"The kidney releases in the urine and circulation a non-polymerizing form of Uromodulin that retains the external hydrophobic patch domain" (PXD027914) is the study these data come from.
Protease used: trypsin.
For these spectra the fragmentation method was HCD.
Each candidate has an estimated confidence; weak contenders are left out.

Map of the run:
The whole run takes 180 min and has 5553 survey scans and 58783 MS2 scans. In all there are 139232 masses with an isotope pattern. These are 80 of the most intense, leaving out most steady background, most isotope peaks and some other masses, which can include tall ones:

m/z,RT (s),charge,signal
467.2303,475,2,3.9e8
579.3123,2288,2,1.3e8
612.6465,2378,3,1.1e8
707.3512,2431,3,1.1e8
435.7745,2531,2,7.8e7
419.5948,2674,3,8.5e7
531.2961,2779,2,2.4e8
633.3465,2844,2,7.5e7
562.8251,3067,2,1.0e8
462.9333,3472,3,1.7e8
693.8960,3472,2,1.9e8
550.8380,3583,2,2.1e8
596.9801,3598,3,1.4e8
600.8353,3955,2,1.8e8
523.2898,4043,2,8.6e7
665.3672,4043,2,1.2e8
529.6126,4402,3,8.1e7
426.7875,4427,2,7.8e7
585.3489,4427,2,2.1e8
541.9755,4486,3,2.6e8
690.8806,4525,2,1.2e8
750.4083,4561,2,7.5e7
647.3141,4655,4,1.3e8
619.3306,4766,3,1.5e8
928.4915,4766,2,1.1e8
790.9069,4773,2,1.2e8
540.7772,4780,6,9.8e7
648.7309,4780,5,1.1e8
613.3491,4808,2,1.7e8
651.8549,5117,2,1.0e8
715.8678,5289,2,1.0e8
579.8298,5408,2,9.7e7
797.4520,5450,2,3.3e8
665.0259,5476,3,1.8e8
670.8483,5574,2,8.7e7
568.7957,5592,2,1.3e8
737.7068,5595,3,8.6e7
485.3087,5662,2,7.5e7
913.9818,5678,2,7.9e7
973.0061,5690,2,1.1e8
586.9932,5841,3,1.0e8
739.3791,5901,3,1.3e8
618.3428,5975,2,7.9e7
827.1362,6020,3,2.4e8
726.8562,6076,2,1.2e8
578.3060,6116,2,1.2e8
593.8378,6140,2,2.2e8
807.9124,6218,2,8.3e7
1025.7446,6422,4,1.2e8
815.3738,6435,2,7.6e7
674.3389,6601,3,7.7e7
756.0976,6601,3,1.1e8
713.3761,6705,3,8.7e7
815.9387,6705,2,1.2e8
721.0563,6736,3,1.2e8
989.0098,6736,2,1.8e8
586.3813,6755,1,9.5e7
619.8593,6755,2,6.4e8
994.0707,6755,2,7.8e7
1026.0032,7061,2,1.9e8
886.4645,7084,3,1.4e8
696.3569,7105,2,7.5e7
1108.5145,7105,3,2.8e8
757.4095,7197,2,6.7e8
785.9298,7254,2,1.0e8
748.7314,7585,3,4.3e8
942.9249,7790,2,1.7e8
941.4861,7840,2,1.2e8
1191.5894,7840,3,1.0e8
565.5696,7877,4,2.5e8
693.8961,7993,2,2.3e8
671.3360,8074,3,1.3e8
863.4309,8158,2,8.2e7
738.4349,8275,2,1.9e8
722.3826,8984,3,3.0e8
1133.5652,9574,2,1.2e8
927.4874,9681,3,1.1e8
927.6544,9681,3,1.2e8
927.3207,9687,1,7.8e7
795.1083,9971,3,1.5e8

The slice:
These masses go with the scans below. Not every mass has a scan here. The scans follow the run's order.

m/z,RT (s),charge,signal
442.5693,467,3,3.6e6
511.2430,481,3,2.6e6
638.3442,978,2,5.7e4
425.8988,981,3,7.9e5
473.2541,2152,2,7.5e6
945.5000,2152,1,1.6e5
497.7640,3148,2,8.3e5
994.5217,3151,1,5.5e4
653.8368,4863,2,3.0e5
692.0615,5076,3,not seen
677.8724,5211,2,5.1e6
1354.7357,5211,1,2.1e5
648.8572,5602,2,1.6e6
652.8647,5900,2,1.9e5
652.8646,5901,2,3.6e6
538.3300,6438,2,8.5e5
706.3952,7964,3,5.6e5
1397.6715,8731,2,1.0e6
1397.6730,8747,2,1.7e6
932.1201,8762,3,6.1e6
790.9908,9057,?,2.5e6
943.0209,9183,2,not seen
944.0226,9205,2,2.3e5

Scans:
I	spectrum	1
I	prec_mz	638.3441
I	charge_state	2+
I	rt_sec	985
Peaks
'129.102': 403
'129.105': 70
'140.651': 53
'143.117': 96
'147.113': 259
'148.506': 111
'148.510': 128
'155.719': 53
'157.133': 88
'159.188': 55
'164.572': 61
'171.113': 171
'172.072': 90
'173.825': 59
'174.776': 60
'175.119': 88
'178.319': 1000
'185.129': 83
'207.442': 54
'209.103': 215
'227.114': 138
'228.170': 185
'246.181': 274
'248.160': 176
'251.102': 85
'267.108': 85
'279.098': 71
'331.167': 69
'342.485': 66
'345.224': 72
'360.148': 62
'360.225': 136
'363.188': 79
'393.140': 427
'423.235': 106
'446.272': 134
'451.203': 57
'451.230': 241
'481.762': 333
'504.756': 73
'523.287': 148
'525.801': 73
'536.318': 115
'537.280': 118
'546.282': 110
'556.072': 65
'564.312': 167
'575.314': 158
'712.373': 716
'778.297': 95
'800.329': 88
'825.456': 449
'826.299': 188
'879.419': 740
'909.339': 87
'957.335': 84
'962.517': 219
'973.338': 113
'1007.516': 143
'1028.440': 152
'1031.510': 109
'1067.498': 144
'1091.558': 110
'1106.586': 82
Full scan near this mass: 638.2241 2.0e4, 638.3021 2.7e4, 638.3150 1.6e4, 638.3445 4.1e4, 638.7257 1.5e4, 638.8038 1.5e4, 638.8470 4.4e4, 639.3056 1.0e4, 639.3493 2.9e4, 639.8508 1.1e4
Candidate sequences:
1) ALEHIHETGLR, confident, 99%
Assignments:
157.133: a2
175.119: y1
185.129: b2
345.224: y3
423.235: a4
446.272: y4
451.230: b4
481.762: y8(2+)
536.318: a5
537.280: y9-18(2+)
546.282: y9(2+)
564.312: b5
575.314: y5
712.373: y6
825.456: y7
962.517: y8
1091.558: y9
Likely also present: HADQFNSIDTK/2 at m/z 638.30, with y1 147.113, b2 209.103, y2 248.160, y3 363.188, b7 800.329, b9 1028.440, y9 1067.498

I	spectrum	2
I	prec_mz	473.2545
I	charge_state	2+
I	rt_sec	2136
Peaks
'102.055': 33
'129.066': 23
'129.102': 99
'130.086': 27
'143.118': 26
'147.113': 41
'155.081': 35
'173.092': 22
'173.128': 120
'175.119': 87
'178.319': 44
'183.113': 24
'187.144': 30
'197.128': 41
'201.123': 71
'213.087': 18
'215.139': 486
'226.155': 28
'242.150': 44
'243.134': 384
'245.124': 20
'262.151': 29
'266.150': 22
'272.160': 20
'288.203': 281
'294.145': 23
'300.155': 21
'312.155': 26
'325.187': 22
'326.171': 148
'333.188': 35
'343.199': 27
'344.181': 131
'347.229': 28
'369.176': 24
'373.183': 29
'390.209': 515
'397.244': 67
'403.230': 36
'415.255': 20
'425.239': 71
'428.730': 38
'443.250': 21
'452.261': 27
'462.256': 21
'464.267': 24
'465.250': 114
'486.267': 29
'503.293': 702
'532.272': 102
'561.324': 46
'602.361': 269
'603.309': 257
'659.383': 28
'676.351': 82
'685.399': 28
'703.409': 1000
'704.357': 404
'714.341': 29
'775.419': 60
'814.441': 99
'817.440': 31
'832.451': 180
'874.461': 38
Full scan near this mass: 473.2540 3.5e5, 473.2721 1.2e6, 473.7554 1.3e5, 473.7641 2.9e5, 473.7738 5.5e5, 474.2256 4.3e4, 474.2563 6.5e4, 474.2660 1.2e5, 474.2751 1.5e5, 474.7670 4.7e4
Candidate sequences:
1) AGLTAEDLR, confident, 99%
Assignments:
102.055: imm(E)
129.066: b2
175.119: y1
242.150: b3
272.160: internal-GLT
288.203: y2
325.187: b4-18
343.199: b4
403.230: y3
428.730: y8-18(2+)
532.272: y4
603.309: y5
704.357: y6
817.440: y7
874.461: y8
Likely also present: LETVLGASR/2 at m/z 473.27, with b2 243.134, y2 262.151, y3 333.188, b3 344.181, y4 390.209, b4 443.250, y5 503.293, y6 602.361, y7 703.409, y8 832.451

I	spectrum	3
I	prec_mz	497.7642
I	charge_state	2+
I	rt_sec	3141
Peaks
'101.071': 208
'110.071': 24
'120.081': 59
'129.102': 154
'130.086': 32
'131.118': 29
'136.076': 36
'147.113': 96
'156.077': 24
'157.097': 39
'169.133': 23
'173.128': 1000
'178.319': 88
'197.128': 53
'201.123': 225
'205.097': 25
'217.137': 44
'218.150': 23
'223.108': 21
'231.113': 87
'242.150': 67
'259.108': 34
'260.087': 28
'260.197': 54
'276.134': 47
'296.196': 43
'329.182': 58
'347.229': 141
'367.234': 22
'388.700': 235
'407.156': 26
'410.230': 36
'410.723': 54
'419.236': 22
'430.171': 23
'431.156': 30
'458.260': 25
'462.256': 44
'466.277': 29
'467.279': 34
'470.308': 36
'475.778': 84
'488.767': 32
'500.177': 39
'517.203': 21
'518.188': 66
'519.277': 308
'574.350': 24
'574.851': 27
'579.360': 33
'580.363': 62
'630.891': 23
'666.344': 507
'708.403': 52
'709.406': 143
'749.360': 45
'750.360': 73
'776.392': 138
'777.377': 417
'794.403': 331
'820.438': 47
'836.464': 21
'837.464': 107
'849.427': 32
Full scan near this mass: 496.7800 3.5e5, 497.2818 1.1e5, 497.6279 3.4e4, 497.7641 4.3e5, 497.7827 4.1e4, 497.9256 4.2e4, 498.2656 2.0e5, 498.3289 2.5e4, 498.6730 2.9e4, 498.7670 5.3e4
Candidate sequences:
1) SLQFGDSLK, confident, 99%
Assignments:
101.071: imm(Q)
120.081: imm(F)
129.102: y1-18
130.086: y1-17
147.113: y1
173.128: a2
201.123: b2
205.097: internal-FG
242.150: internal-LQ
260.087: internal-GDS
260.197: y2
276.134: internal-QF
329.182: b3
347.229: y3
388.700: y7-18(2+)
407.156: internal-FGDS
462.256: y4
519.277: y5
666.344: y6
776.392: y7-18
777.377: y7-17
794.403: y7

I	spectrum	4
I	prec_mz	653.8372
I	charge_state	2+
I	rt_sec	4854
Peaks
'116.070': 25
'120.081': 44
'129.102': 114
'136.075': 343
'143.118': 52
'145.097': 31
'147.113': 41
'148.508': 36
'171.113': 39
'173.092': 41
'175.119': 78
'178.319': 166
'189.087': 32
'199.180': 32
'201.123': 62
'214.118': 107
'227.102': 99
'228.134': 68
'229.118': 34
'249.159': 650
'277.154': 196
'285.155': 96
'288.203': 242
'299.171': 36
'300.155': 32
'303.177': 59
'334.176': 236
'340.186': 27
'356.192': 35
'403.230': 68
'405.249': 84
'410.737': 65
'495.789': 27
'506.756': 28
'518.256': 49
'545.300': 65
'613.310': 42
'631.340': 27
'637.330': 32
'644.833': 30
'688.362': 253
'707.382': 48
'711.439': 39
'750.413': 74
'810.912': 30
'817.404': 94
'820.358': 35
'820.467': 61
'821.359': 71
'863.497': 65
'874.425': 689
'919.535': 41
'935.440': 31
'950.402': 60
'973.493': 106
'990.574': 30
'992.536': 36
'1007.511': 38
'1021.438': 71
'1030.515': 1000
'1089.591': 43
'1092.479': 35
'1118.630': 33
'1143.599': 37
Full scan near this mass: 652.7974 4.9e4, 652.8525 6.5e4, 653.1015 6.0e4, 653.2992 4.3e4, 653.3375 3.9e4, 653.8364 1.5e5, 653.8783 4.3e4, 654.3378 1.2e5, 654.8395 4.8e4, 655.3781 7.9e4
Candidate sequences:
1) YIGVGEGIDDLR, confident, 99%
Assignments:
136.075: imm(Y)
143.118: internal-IG-28
171.113: internal-IG
175.119: y1
201.123: internal-ID-28
214.118: internal-GVG
229.118: internal-ID
249.159: a2
277.154: b2
288.203: y2
300.155: internal-EGI
334.176: b3
403.230: y3
506.756: y10-18(2+)
518.256: y4
631.340: y5
644.833: parent-18(2+)
688.362: y6
817.404: y7
874.425: y8
973.493: y9
1030.515: y10
1143.599: y11

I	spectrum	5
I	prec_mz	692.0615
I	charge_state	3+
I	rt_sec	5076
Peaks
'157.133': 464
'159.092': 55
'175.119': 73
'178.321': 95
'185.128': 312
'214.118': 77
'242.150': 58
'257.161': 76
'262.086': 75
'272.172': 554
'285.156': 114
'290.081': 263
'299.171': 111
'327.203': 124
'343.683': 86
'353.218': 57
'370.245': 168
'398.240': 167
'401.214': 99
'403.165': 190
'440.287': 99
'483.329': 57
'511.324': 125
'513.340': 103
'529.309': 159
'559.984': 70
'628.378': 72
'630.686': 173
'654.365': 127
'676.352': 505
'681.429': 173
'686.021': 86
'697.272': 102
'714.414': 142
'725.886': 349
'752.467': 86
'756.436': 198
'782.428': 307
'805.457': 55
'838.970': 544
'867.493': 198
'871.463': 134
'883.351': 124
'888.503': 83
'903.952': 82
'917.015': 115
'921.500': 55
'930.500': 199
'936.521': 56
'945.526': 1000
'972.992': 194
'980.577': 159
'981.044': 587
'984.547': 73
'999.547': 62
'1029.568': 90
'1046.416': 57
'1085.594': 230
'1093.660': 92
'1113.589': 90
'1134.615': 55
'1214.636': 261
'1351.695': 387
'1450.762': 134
Candidate sequences:
1) LAGGVLLVHETLDQVKEPR, confident, 99%
Assignments:
157.133: a2
175.119: y1
185.128: b2
214.118: internal-GGV
242.150: b3
272.172: y2
285.156: internal-AGGV
299.171: b4
327.203: internal-GGVL
370.245: a5
398.240: b5
401.214: y3
483.329: a6
511.324: b6
529.309: y4
628.378: y5
630.686: y17(3+)
654.365: y18(3+)
676.352: y11(2+)
725.886: y12(2+)
756.436: y6
782.428: y13(2+)
838.970: y14(2+)
871.463: y7
888.503: y15(2+)
917.015: y16(2+)
936.521: y17-18(2+)
945.526: y17(2+)
981.044: y18(2+)
984.547: y8
1085.594: y9
1214.636: y10
1351.695: y11
1450.762: y12
Likely also present: C[Carbamidomethyl]EILDAPAPVLGK/2 at m/z 691.87, with b2 290.081, b3 403.165, y5 513.340, y7 681.429, y8 752.467, y9 867.493, y10 980.577, y11 1093.660

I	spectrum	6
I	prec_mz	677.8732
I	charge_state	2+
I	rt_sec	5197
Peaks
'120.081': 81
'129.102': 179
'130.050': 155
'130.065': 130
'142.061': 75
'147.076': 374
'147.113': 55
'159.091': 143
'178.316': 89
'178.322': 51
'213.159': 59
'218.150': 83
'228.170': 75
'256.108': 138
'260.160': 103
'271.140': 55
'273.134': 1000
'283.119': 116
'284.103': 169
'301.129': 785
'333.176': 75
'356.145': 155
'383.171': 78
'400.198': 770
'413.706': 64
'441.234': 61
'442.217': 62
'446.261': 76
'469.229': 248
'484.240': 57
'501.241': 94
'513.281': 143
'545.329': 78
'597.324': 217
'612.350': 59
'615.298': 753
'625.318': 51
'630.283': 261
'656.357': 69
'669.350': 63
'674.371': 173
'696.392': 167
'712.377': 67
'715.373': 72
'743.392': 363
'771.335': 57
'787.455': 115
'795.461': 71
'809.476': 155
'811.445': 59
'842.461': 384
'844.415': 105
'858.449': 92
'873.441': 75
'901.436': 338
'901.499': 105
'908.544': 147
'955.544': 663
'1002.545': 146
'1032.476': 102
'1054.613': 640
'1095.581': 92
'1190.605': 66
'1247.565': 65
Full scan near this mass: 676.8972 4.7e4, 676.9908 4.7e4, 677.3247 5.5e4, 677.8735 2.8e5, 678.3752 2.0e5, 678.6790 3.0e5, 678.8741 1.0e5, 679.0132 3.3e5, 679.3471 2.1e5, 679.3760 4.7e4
Candidate sequences:
1) NWVIVKPEEIQ, confident, 99%
Assignments:
130.050: y1-17
147.076: y1
159.091: imm(W)
213.159: internal-VI
228.170: internal-VK
260.160: y2
273.134: a2
283.119: b2-18
284.103: b2-17
301.129: b2
356.145: internal-PEE
383.171: b3-17
400.198: b3
469.229: internal-PEEI
484.240: internal-KPEE
513.281: b4
612.350: b5
615.298: y5
743.392: y6
842.461: y7
955.544: y8
1054.613: y9
1095.581: b9
Likely also present: RQTDELTGMTNIEVLDAK/3 at m/z 678.68, with y1 147.113, y2 218.150, y3 333.176, y4 446.261, b4 501.241, y5 545.329, b5 630.283, y6 674.371, y7 787.455, b7 844.415, b8 901.436, y8 901.499, y9 1002.545, b9 1032.476, y11 1190.605, b11 1247.565

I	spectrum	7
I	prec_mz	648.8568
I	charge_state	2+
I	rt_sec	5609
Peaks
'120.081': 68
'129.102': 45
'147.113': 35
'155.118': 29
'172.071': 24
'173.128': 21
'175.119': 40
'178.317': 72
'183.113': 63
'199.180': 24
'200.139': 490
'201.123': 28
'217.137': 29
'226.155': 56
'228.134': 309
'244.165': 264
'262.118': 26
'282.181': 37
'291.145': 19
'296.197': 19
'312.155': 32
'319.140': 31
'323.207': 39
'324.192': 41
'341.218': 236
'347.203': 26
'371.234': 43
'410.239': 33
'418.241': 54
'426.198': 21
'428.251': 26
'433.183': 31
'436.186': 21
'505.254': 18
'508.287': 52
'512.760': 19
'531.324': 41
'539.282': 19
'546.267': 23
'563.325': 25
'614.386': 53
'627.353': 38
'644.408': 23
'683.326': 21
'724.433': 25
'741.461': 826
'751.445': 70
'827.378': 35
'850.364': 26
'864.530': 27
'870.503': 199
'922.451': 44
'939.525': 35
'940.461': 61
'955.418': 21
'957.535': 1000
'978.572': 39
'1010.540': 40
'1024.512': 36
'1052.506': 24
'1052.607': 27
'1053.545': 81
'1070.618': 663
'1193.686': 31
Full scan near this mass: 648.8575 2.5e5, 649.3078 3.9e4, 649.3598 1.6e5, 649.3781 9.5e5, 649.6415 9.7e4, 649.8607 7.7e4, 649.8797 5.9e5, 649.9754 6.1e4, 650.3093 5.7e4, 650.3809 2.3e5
Candidate sequences:
1) [Carbamyl]-GAFNLHGSLLPK, leaning, 80%
Assignments:
120.081: imm(F)
129.102: y1-18
147.113: y1
172.071: b2
226.155: y2-18
244.165: y2
291.145: a3
319.140: b3
433.183: b4
546.267: b5
563.325: y10(2+)
614.386: y6
683.326: b6
751.445: y7
827.378: b8
864.530: y8
922.451: b9-18
940.461: b9
978.572: y9
1053.545: b10

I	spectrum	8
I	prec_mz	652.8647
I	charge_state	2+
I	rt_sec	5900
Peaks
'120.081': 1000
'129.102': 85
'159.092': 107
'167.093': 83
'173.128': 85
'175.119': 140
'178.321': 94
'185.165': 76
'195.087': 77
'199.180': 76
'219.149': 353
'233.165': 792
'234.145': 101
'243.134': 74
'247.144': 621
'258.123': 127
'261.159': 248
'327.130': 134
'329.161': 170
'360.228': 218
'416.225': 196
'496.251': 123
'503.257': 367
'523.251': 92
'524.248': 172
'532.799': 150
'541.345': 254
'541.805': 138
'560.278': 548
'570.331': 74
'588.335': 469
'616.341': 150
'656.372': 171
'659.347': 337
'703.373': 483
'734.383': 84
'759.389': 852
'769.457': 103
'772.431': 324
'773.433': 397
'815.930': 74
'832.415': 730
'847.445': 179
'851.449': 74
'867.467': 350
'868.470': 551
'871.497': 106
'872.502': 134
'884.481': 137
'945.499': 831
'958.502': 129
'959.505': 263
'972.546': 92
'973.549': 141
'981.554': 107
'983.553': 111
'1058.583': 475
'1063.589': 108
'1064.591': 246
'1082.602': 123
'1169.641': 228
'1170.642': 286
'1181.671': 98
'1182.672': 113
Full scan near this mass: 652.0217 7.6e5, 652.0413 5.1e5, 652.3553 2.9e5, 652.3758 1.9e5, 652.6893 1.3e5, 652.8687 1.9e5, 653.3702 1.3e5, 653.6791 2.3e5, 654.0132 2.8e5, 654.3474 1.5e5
Candidate sequences:
1) VFILESLSGPSR, confident, 99%
Assignments:
120.081: imm(F)
175.119: y1
219.149: a2
247.144: b2
360.228: b3
416.225: y4
503.257: y5
616.341: y6
703.373: y7
832.415: y8
871.497: b8-18
945.499: y9
1058.583: y10

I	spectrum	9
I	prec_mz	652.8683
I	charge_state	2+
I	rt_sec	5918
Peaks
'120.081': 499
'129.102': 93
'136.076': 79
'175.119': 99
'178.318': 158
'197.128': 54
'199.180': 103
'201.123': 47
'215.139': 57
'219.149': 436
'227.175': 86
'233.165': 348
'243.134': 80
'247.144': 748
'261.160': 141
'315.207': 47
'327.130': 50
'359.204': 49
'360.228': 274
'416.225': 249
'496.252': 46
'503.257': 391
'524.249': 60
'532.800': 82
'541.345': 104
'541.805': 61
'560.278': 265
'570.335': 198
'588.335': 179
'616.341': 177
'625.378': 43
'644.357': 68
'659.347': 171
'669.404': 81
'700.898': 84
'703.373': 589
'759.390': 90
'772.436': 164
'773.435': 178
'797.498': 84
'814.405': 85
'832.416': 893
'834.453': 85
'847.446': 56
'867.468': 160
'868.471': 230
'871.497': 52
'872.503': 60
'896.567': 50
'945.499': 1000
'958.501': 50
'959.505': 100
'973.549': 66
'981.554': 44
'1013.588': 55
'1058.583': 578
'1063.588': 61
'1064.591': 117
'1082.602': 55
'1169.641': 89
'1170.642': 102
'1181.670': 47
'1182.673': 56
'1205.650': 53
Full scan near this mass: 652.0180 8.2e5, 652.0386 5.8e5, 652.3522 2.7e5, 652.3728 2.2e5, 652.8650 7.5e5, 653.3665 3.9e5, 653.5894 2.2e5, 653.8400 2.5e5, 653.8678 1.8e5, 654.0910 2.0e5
The same precursor as scan 8 and at about the same time. The peaks in common include that scan's y1, y4, y5, y6, y7, y8, y9 and y10.
Candidate sequences:
1) VFILESLSGPSR, fairly confident, 90%
Assignments:
120.081: imm(F)
175.119: y1
199.180: internal-IL-28
201.123: internal-SL
215.139: internal-LE-28
219.149: a2
227.175: internal-IL
233.165: internal-FI-28
243.134: internal-LE
247.144: b2
261.160: internal-FI
359.204: y3
360.228: b3
416.225: y4
503.257: y5
616.341: y6
644.357: parent-17(2+)
703.373: y7
814.405: y8-18
832.416: y8
871.497: b8-18
945.499: y9
1058.583: y10
1205.650: y11

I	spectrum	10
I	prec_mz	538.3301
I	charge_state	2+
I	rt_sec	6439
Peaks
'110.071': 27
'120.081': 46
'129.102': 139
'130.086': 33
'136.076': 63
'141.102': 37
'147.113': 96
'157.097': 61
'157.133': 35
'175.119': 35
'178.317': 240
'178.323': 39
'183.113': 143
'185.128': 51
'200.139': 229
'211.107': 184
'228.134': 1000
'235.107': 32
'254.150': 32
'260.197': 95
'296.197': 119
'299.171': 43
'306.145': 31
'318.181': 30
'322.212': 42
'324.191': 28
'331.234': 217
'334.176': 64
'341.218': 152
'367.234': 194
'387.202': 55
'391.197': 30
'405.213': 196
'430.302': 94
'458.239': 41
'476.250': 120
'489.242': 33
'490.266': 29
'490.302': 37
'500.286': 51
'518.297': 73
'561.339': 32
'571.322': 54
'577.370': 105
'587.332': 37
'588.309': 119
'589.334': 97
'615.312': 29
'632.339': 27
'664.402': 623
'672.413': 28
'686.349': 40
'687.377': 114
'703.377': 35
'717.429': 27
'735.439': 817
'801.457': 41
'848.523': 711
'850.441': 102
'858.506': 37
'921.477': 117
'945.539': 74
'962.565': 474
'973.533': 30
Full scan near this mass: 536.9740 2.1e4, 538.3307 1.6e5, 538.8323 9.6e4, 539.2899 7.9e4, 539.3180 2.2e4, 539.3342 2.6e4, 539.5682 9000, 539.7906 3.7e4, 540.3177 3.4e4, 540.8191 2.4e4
Candidate sequences:
1) INLASFVAIK, confident, 99%
Assignments:
120.081: imm(F)
129.102: y1-18
130.086: y1-17
147.113: y1
157.133: internal-LA-28
185.128: internal-LA
200.139: a2
211.107: b2-17
228.134: b2
235.107: internal-SF
260.197: y2
299.171: internal-NLA
306.145: internal-ASF
318.181: internal-FVA
324.191: b3-17
331.234: y3
334.176: internal-SFV
341.218: b3
405.213: internal-ASFV
430.302: y4
577.370: y5
664.402: y6
717.429: y7-18
735.439: y7
848.523: y8
945.539: y9-17
962.565: y9

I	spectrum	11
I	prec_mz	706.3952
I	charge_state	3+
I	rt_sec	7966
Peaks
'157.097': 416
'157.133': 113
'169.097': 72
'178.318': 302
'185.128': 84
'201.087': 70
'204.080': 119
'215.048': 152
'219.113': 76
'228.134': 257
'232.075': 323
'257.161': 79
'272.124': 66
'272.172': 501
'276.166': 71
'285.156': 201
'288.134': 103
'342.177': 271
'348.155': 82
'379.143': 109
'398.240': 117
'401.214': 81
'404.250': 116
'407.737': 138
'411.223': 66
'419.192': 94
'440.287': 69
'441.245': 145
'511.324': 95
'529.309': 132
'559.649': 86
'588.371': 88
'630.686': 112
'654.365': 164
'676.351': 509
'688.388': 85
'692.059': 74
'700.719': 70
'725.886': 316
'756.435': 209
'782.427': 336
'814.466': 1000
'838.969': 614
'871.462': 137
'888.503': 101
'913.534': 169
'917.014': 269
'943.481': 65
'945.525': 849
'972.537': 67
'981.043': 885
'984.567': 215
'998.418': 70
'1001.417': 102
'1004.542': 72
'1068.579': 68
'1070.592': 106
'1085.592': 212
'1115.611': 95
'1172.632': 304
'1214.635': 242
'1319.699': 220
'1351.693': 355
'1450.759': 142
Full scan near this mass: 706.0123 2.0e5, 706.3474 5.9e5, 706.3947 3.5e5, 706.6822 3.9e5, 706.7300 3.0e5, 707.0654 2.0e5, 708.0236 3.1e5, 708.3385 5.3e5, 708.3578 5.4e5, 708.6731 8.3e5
Compared with scan 5, this peptide measures about 43.00 Da heavier. The peaks in common include that scan's y13(2+), y14(2+), y15(2+), y16(2+), y17(2+), y17(3+), y18(2+) and y18(3+). Shifted by that mass: scan 5's b2 to 228.134, b3 to 285.156, b4 to 342.177, b5 to 441.245.
Candidate sequences:
1) [Carbamyl]-LAGGVLLVHETLDQVKEPR, leaning, 80%
Assignments:
157.097: b1
228.134: b2
257.161: a3
272.172: y2
285.156: b3
342.177: b4
401.214: y3
441.245: b5
529.309: y4
630.686: y17(3+)
654.365: y18(3+)
676.351: y11(2+)
700.719: parent-17(3+)
725.886: y12(2+)
756.435: y6
782.427: y13(2+)
838.969: y14(2+)
871.462: y7
888.503: y15(2+)
917.014: y16(2+)
945.525: y17(2+)
972.537: y18-17(2+)
981.043: y18(2+)
1085.592: y9
1115.611: b11-18
1214.635: y10
1351.693: y11
1450.759: y12

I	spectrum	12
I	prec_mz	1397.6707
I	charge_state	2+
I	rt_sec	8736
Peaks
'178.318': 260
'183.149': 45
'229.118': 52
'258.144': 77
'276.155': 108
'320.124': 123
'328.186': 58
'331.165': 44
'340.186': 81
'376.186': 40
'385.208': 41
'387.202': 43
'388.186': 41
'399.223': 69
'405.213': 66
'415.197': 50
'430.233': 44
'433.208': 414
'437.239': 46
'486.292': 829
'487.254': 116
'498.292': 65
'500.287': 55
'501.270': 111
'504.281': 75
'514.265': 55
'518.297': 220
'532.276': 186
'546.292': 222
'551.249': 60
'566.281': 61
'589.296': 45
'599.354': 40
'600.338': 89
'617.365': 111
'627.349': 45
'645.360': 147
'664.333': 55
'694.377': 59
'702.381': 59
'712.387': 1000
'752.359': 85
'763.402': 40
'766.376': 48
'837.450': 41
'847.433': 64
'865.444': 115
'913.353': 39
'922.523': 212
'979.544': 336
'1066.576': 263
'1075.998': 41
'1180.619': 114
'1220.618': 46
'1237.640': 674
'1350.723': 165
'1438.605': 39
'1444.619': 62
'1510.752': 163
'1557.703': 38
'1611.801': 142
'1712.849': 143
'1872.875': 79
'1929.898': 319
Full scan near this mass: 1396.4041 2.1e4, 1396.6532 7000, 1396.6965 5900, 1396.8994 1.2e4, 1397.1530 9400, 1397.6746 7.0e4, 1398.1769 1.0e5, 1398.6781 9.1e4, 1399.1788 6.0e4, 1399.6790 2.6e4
Candidate sequences:
1) LGFDLVGYGC[Carbamidomethyl]TTC[Carbamidomethyl]IGNSGPLPEPIEK, tentative, 50%
2) IGFDLVGYGC[Carbamidomethyl]TTC[Carbamidomethyl]IGNSGPLPEPIEK, tentative, 50%
The sequence fits with Ile and with Leu.
Assignments (top candidate):
229.118: internal-DL
258.144: y2-18
276.155: y2
320.124: internal-GFD
328.186: internal-DLV
340.186: internal-LPE
376.186: internal-FDL
385.208: internal-DLVG
405.213: a4
415.197: b4-18
433.208: b4
437.239: internal-PLPE
486.292: y4
518.297: a5
546.292: b5
566.281: internal-PEPIE
617.365: a6
627.349: b6-18
645.360: b6
694.377: y6-18
702.381: b7
712.387: y6
837.450: a8
847.433: b8-18
865.444: b8
922.523: y8
979.544: y9
1066.576: y10
1180.619: y11
1220.618: y12-17
1237.640: y12
1350.723: y13
1444.619: b13
1510.752: y14
1557.703: b14
1611.801: y15
1712.849: y16
1872.875: y17
1929.898: y18

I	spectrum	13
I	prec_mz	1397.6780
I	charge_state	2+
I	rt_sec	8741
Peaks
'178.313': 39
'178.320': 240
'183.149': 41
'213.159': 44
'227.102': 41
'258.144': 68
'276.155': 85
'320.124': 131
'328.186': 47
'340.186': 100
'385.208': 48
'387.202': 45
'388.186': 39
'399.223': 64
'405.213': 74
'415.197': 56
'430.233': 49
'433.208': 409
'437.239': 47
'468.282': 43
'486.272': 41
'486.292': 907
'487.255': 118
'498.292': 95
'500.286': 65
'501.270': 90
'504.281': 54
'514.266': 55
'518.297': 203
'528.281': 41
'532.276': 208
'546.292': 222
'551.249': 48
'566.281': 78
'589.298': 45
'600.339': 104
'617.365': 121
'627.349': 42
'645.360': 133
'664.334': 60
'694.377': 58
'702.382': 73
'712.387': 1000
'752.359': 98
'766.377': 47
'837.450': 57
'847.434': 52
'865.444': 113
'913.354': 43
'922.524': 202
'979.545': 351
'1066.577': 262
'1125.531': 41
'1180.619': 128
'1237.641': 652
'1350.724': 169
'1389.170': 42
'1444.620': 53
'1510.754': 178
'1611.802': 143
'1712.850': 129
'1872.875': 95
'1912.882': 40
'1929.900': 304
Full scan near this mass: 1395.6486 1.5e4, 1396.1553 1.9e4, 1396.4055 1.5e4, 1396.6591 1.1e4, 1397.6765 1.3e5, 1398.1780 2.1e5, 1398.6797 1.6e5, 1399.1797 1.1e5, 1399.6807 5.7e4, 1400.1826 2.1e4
Candidate sequences:
1) LGFDLVGYGC[Carbamidomethyl]TTC[Carbamidomethyl]IGNSGPLPEPIEK, tentative, 50%
2) IGFDLVGYGC[Carbamidomethyl]TTC[Carbamidomethyl]IGNSGPLPEPIEK, tentative, 50%
The sequence fits with Ile and with Leu.
Assignments (top candidate):
213.159: internal-LV
227.102: internal-PE
258.144: y2-18
276.155: y2
320.124: internal-GFD
328.186: internal-DLV
340.186: internal-LPE
385.208: internal-DLVG
405.213: a4
415.197: b4-18
433.208: b4
437.239: internal-PLPE
468.282: y4-18
486.292: y4
518.297: a5
528.281: b5-18
546.292: b5
566.281: internal-PEPIE
617.365: a6
627.349: b6-18
645.360: b6
694.377: y6-18
702.382: b7
712.387: y6
837.450: a8
847.434: b8-18
865.444: b8
922.524: y8
979.545: y9
1066.577: y10
1180.619: y11
1237.641: y12
1350.724: y13
1389.170: parent-17(2+)
1444.620: b13
1510.754: y14
1611.802: y15
1712.850: y16
1872.875: y17
1912.882: y18-17
1929.900: y18

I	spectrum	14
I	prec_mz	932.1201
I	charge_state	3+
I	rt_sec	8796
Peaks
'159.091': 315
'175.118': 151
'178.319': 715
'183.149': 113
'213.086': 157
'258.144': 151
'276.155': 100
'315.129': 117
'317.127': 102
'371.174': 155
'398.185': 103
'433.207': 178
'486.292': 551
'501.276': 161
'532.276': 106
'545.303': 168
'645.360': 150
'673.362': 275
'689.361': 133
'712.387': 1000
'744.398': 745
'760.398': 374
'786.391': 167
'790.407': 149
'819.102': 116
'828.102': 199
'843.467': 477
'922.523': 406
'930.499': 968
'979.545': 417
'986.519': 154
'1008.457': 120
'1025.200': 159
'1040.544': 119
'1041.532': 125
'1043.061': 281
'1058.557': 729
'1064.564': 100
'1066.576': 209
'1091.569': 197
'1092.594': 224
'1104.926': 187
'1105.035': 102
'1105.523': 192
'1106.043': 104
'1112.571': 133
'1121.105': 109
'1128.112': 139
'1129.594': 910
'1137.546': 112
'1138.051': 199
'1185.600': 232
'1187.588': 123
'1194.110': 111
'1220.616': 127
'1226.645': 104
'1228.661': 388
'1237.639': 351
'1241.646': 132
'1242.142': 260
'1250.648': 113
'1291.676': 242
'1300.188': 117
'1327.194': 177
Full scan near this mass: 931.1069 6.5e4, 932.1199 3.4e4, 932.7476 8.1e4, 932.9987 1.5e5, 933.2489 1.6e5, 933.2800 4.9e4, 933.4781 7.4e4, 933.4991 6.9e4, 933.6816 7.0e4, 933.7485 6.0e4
Candidate sequences:
1) LGFDLVGYGC[Carbamidomethyl]TTC[Carbamidomethyl]IGNSGPLPEPIEK, tentative, 45%
2) IGFDLVGYGC[Carbamidomethyl]TTC[Carbamidomethyl]IGNSGPLPEPIEK, tentative, 45%
The sequence fits with Ile and with Leu.
Assignments (top candidate):
258.144: y2-18
276.155: y2
433.207: b4
486.292: y4
645.360: b6
712.387: y6
922.523: y8
979.545: y9
1066.576: y10
1220.616: y12-17
1237.639: y12

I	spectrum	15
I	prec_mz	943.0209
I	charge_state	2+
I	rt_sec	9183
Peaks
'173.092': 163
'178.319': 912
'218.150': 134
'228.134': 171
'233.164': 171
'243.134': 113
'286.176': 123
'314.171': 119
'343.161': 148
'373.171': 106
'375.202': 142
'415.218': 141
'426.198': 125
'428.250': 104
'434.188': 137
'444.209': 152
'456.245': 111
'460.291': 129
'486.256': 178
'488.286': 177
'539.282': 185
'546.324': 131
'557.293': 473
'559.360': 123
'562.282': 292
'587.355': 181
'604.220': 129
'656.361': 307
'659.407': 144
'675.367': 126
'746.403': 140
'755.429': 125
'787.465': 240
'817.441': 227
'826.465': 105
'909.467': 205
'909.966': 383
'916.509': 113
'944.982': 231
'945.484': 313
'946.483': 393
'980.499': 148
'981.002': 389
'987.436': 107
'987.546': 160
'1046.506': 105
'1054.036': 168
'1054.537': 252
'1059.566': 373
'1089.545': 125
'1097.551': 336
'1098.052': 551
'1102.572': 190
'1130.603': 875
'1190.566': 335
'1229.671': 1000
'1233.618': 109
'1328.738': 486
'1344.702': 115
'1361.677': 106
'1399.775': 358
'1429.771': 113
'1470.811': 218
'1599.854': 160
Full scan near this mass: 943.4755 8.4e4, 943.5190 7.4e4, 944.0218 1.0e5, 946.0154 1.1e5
Candidate sequences:
1) TAIEAAVVALEAAIKGDDK, confident, 99%
Assignments:
173.092: b2
243.134: internal-IE
286.176: b3
314.171: internal-AIE
415.218: b4
434.188: y4
486.256: b5
539.282: b6-18
557.293: b6
562.282: y5
656.361: b7
675.367: y6
746.403: y7
755.429: b8
817.441: y8
826.465: b9
946.483: y9
1059.566: y10
1130.603: y11
1229.671: y12
1328.738: y13
1399.775: y14
1470.811: y15
1599.854: y16
Likely also present: FIGGLVTGGGSEDLGNVSFAAGSSELNKDAEGALNTLAK/4 at m/z 942.48, with y2 218.150, b4 375.202, b5 488.286, y5 546.324, b6 587.355, y6 659.407, y8 787.465, y9 916.509, y10 987.546, y11 1102.572, b13 1190.566, y13 1344.702

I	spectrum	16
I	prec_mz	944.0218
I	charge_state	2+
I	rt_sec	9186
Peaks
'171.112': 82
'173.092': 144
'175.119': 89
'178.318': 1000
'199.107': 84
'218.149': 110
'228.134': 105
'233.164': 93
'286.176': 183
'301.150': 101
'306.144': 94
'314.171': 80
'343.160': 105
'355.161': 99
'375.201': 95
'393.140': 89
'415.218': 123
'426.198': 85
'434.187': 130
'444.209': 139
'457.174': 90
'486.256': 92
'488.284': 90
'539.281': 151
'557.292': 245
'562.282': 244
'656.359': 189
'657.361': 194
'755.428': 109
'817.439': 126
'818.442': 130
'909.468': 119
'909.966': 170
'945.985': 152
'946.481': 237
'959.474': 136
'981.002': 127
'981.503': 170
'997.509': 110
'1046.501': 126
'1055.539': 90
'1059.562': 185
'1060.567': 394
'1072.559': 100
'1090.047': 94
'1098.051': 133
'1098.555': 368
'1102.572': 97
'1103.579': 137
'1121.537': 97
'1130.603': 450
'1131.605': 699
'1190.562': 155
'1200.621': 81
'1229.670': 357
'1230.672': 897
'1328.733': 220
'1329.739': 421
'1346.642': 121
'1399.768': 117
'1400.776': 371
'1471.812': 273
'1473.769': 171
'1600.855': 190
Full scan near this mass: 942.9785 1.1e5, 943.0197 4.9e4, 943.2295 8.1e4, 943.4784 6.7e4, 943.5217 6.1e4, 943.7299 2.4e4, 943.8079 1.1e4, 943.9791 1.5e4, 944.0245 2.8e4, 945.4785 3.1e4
Candidate sequences:
1) TAIEAAVVALEAAIKGDDK as its M+2 isotope, confident, 99%
Assignments:
173.092: b2
286.176: b3
301.150: internal-KGD
314.171: internal-AIE
415.218: b4
434.187: y4
486.256: b5
539.281: b6-18
557.292: b6
562.282: y5
656.359: b7
657.361: y6-18
755.428: b8
817.439: y8
818.442: y8 isotope
946.481: y9
1059.562: y10
1060.567: y10 isotope
1130.603: y11
1131.605: y11 isotope
1229.670: y12
1230.672: y12 isotope
1328.733: y13
1329.739: y13 isotope
1399.768: y14
1400.776: y14 isotope

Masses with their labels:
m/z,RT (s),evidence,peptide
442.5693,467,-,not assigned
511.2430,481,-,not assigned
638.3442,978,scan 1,ALEHIHETGLR
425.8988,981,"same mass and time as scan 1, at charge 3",ALEHIHETGLR
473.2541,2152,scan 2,AGLTAEDLR
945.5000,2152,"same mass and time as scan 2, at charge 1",AGLTAEDLR
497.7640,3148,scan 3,SLQFGDSLK
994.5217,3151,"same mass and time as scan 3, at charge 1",SLQFGDSLK
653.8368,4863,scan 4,YIGVGEGIDDLR
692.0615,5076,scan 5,LAGGVLLVHETLDQVKEPR
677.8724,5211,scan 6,NWVIVKPEEIQ
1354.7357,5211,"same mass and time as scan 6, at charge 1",NWVIVKPEEIQ
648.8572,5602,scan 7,[Carbamyl]-GAFNLHGSLLPK (uncertain)
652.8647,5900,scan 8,VFILESLSGPSR
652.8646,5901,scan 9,VFILESLSGPSR
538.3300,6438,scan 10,INLASFVAIK
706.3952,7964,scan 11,[Carbamyl]-LAGGVLLVHETLDQVKEPR (uncertain)
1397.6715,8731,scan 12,LGFDLVGYGC[Carbamidomethyl]TTC[Carbamidomethyl]IGNSGPLPEPIEK (I or L uncertain)
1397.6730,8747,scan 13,LGFDLVGYGC[Carbamidomethyl]TTC[Carbamidomethyl]IGNSGPLPEPIEK (I or L uncertain)
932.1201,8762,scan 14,LGFDLVGYGC[Carbamidomethyl]TTC[Carbamidomethyl]IGNSGPLPEPIEK (I or L uncertain)
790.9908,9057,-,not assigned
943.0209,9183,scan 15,TAIEAAVVALEAAIKGDDK
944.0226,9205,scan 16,TAIEAAVVALEAAIKGDDK as its M+2 isotope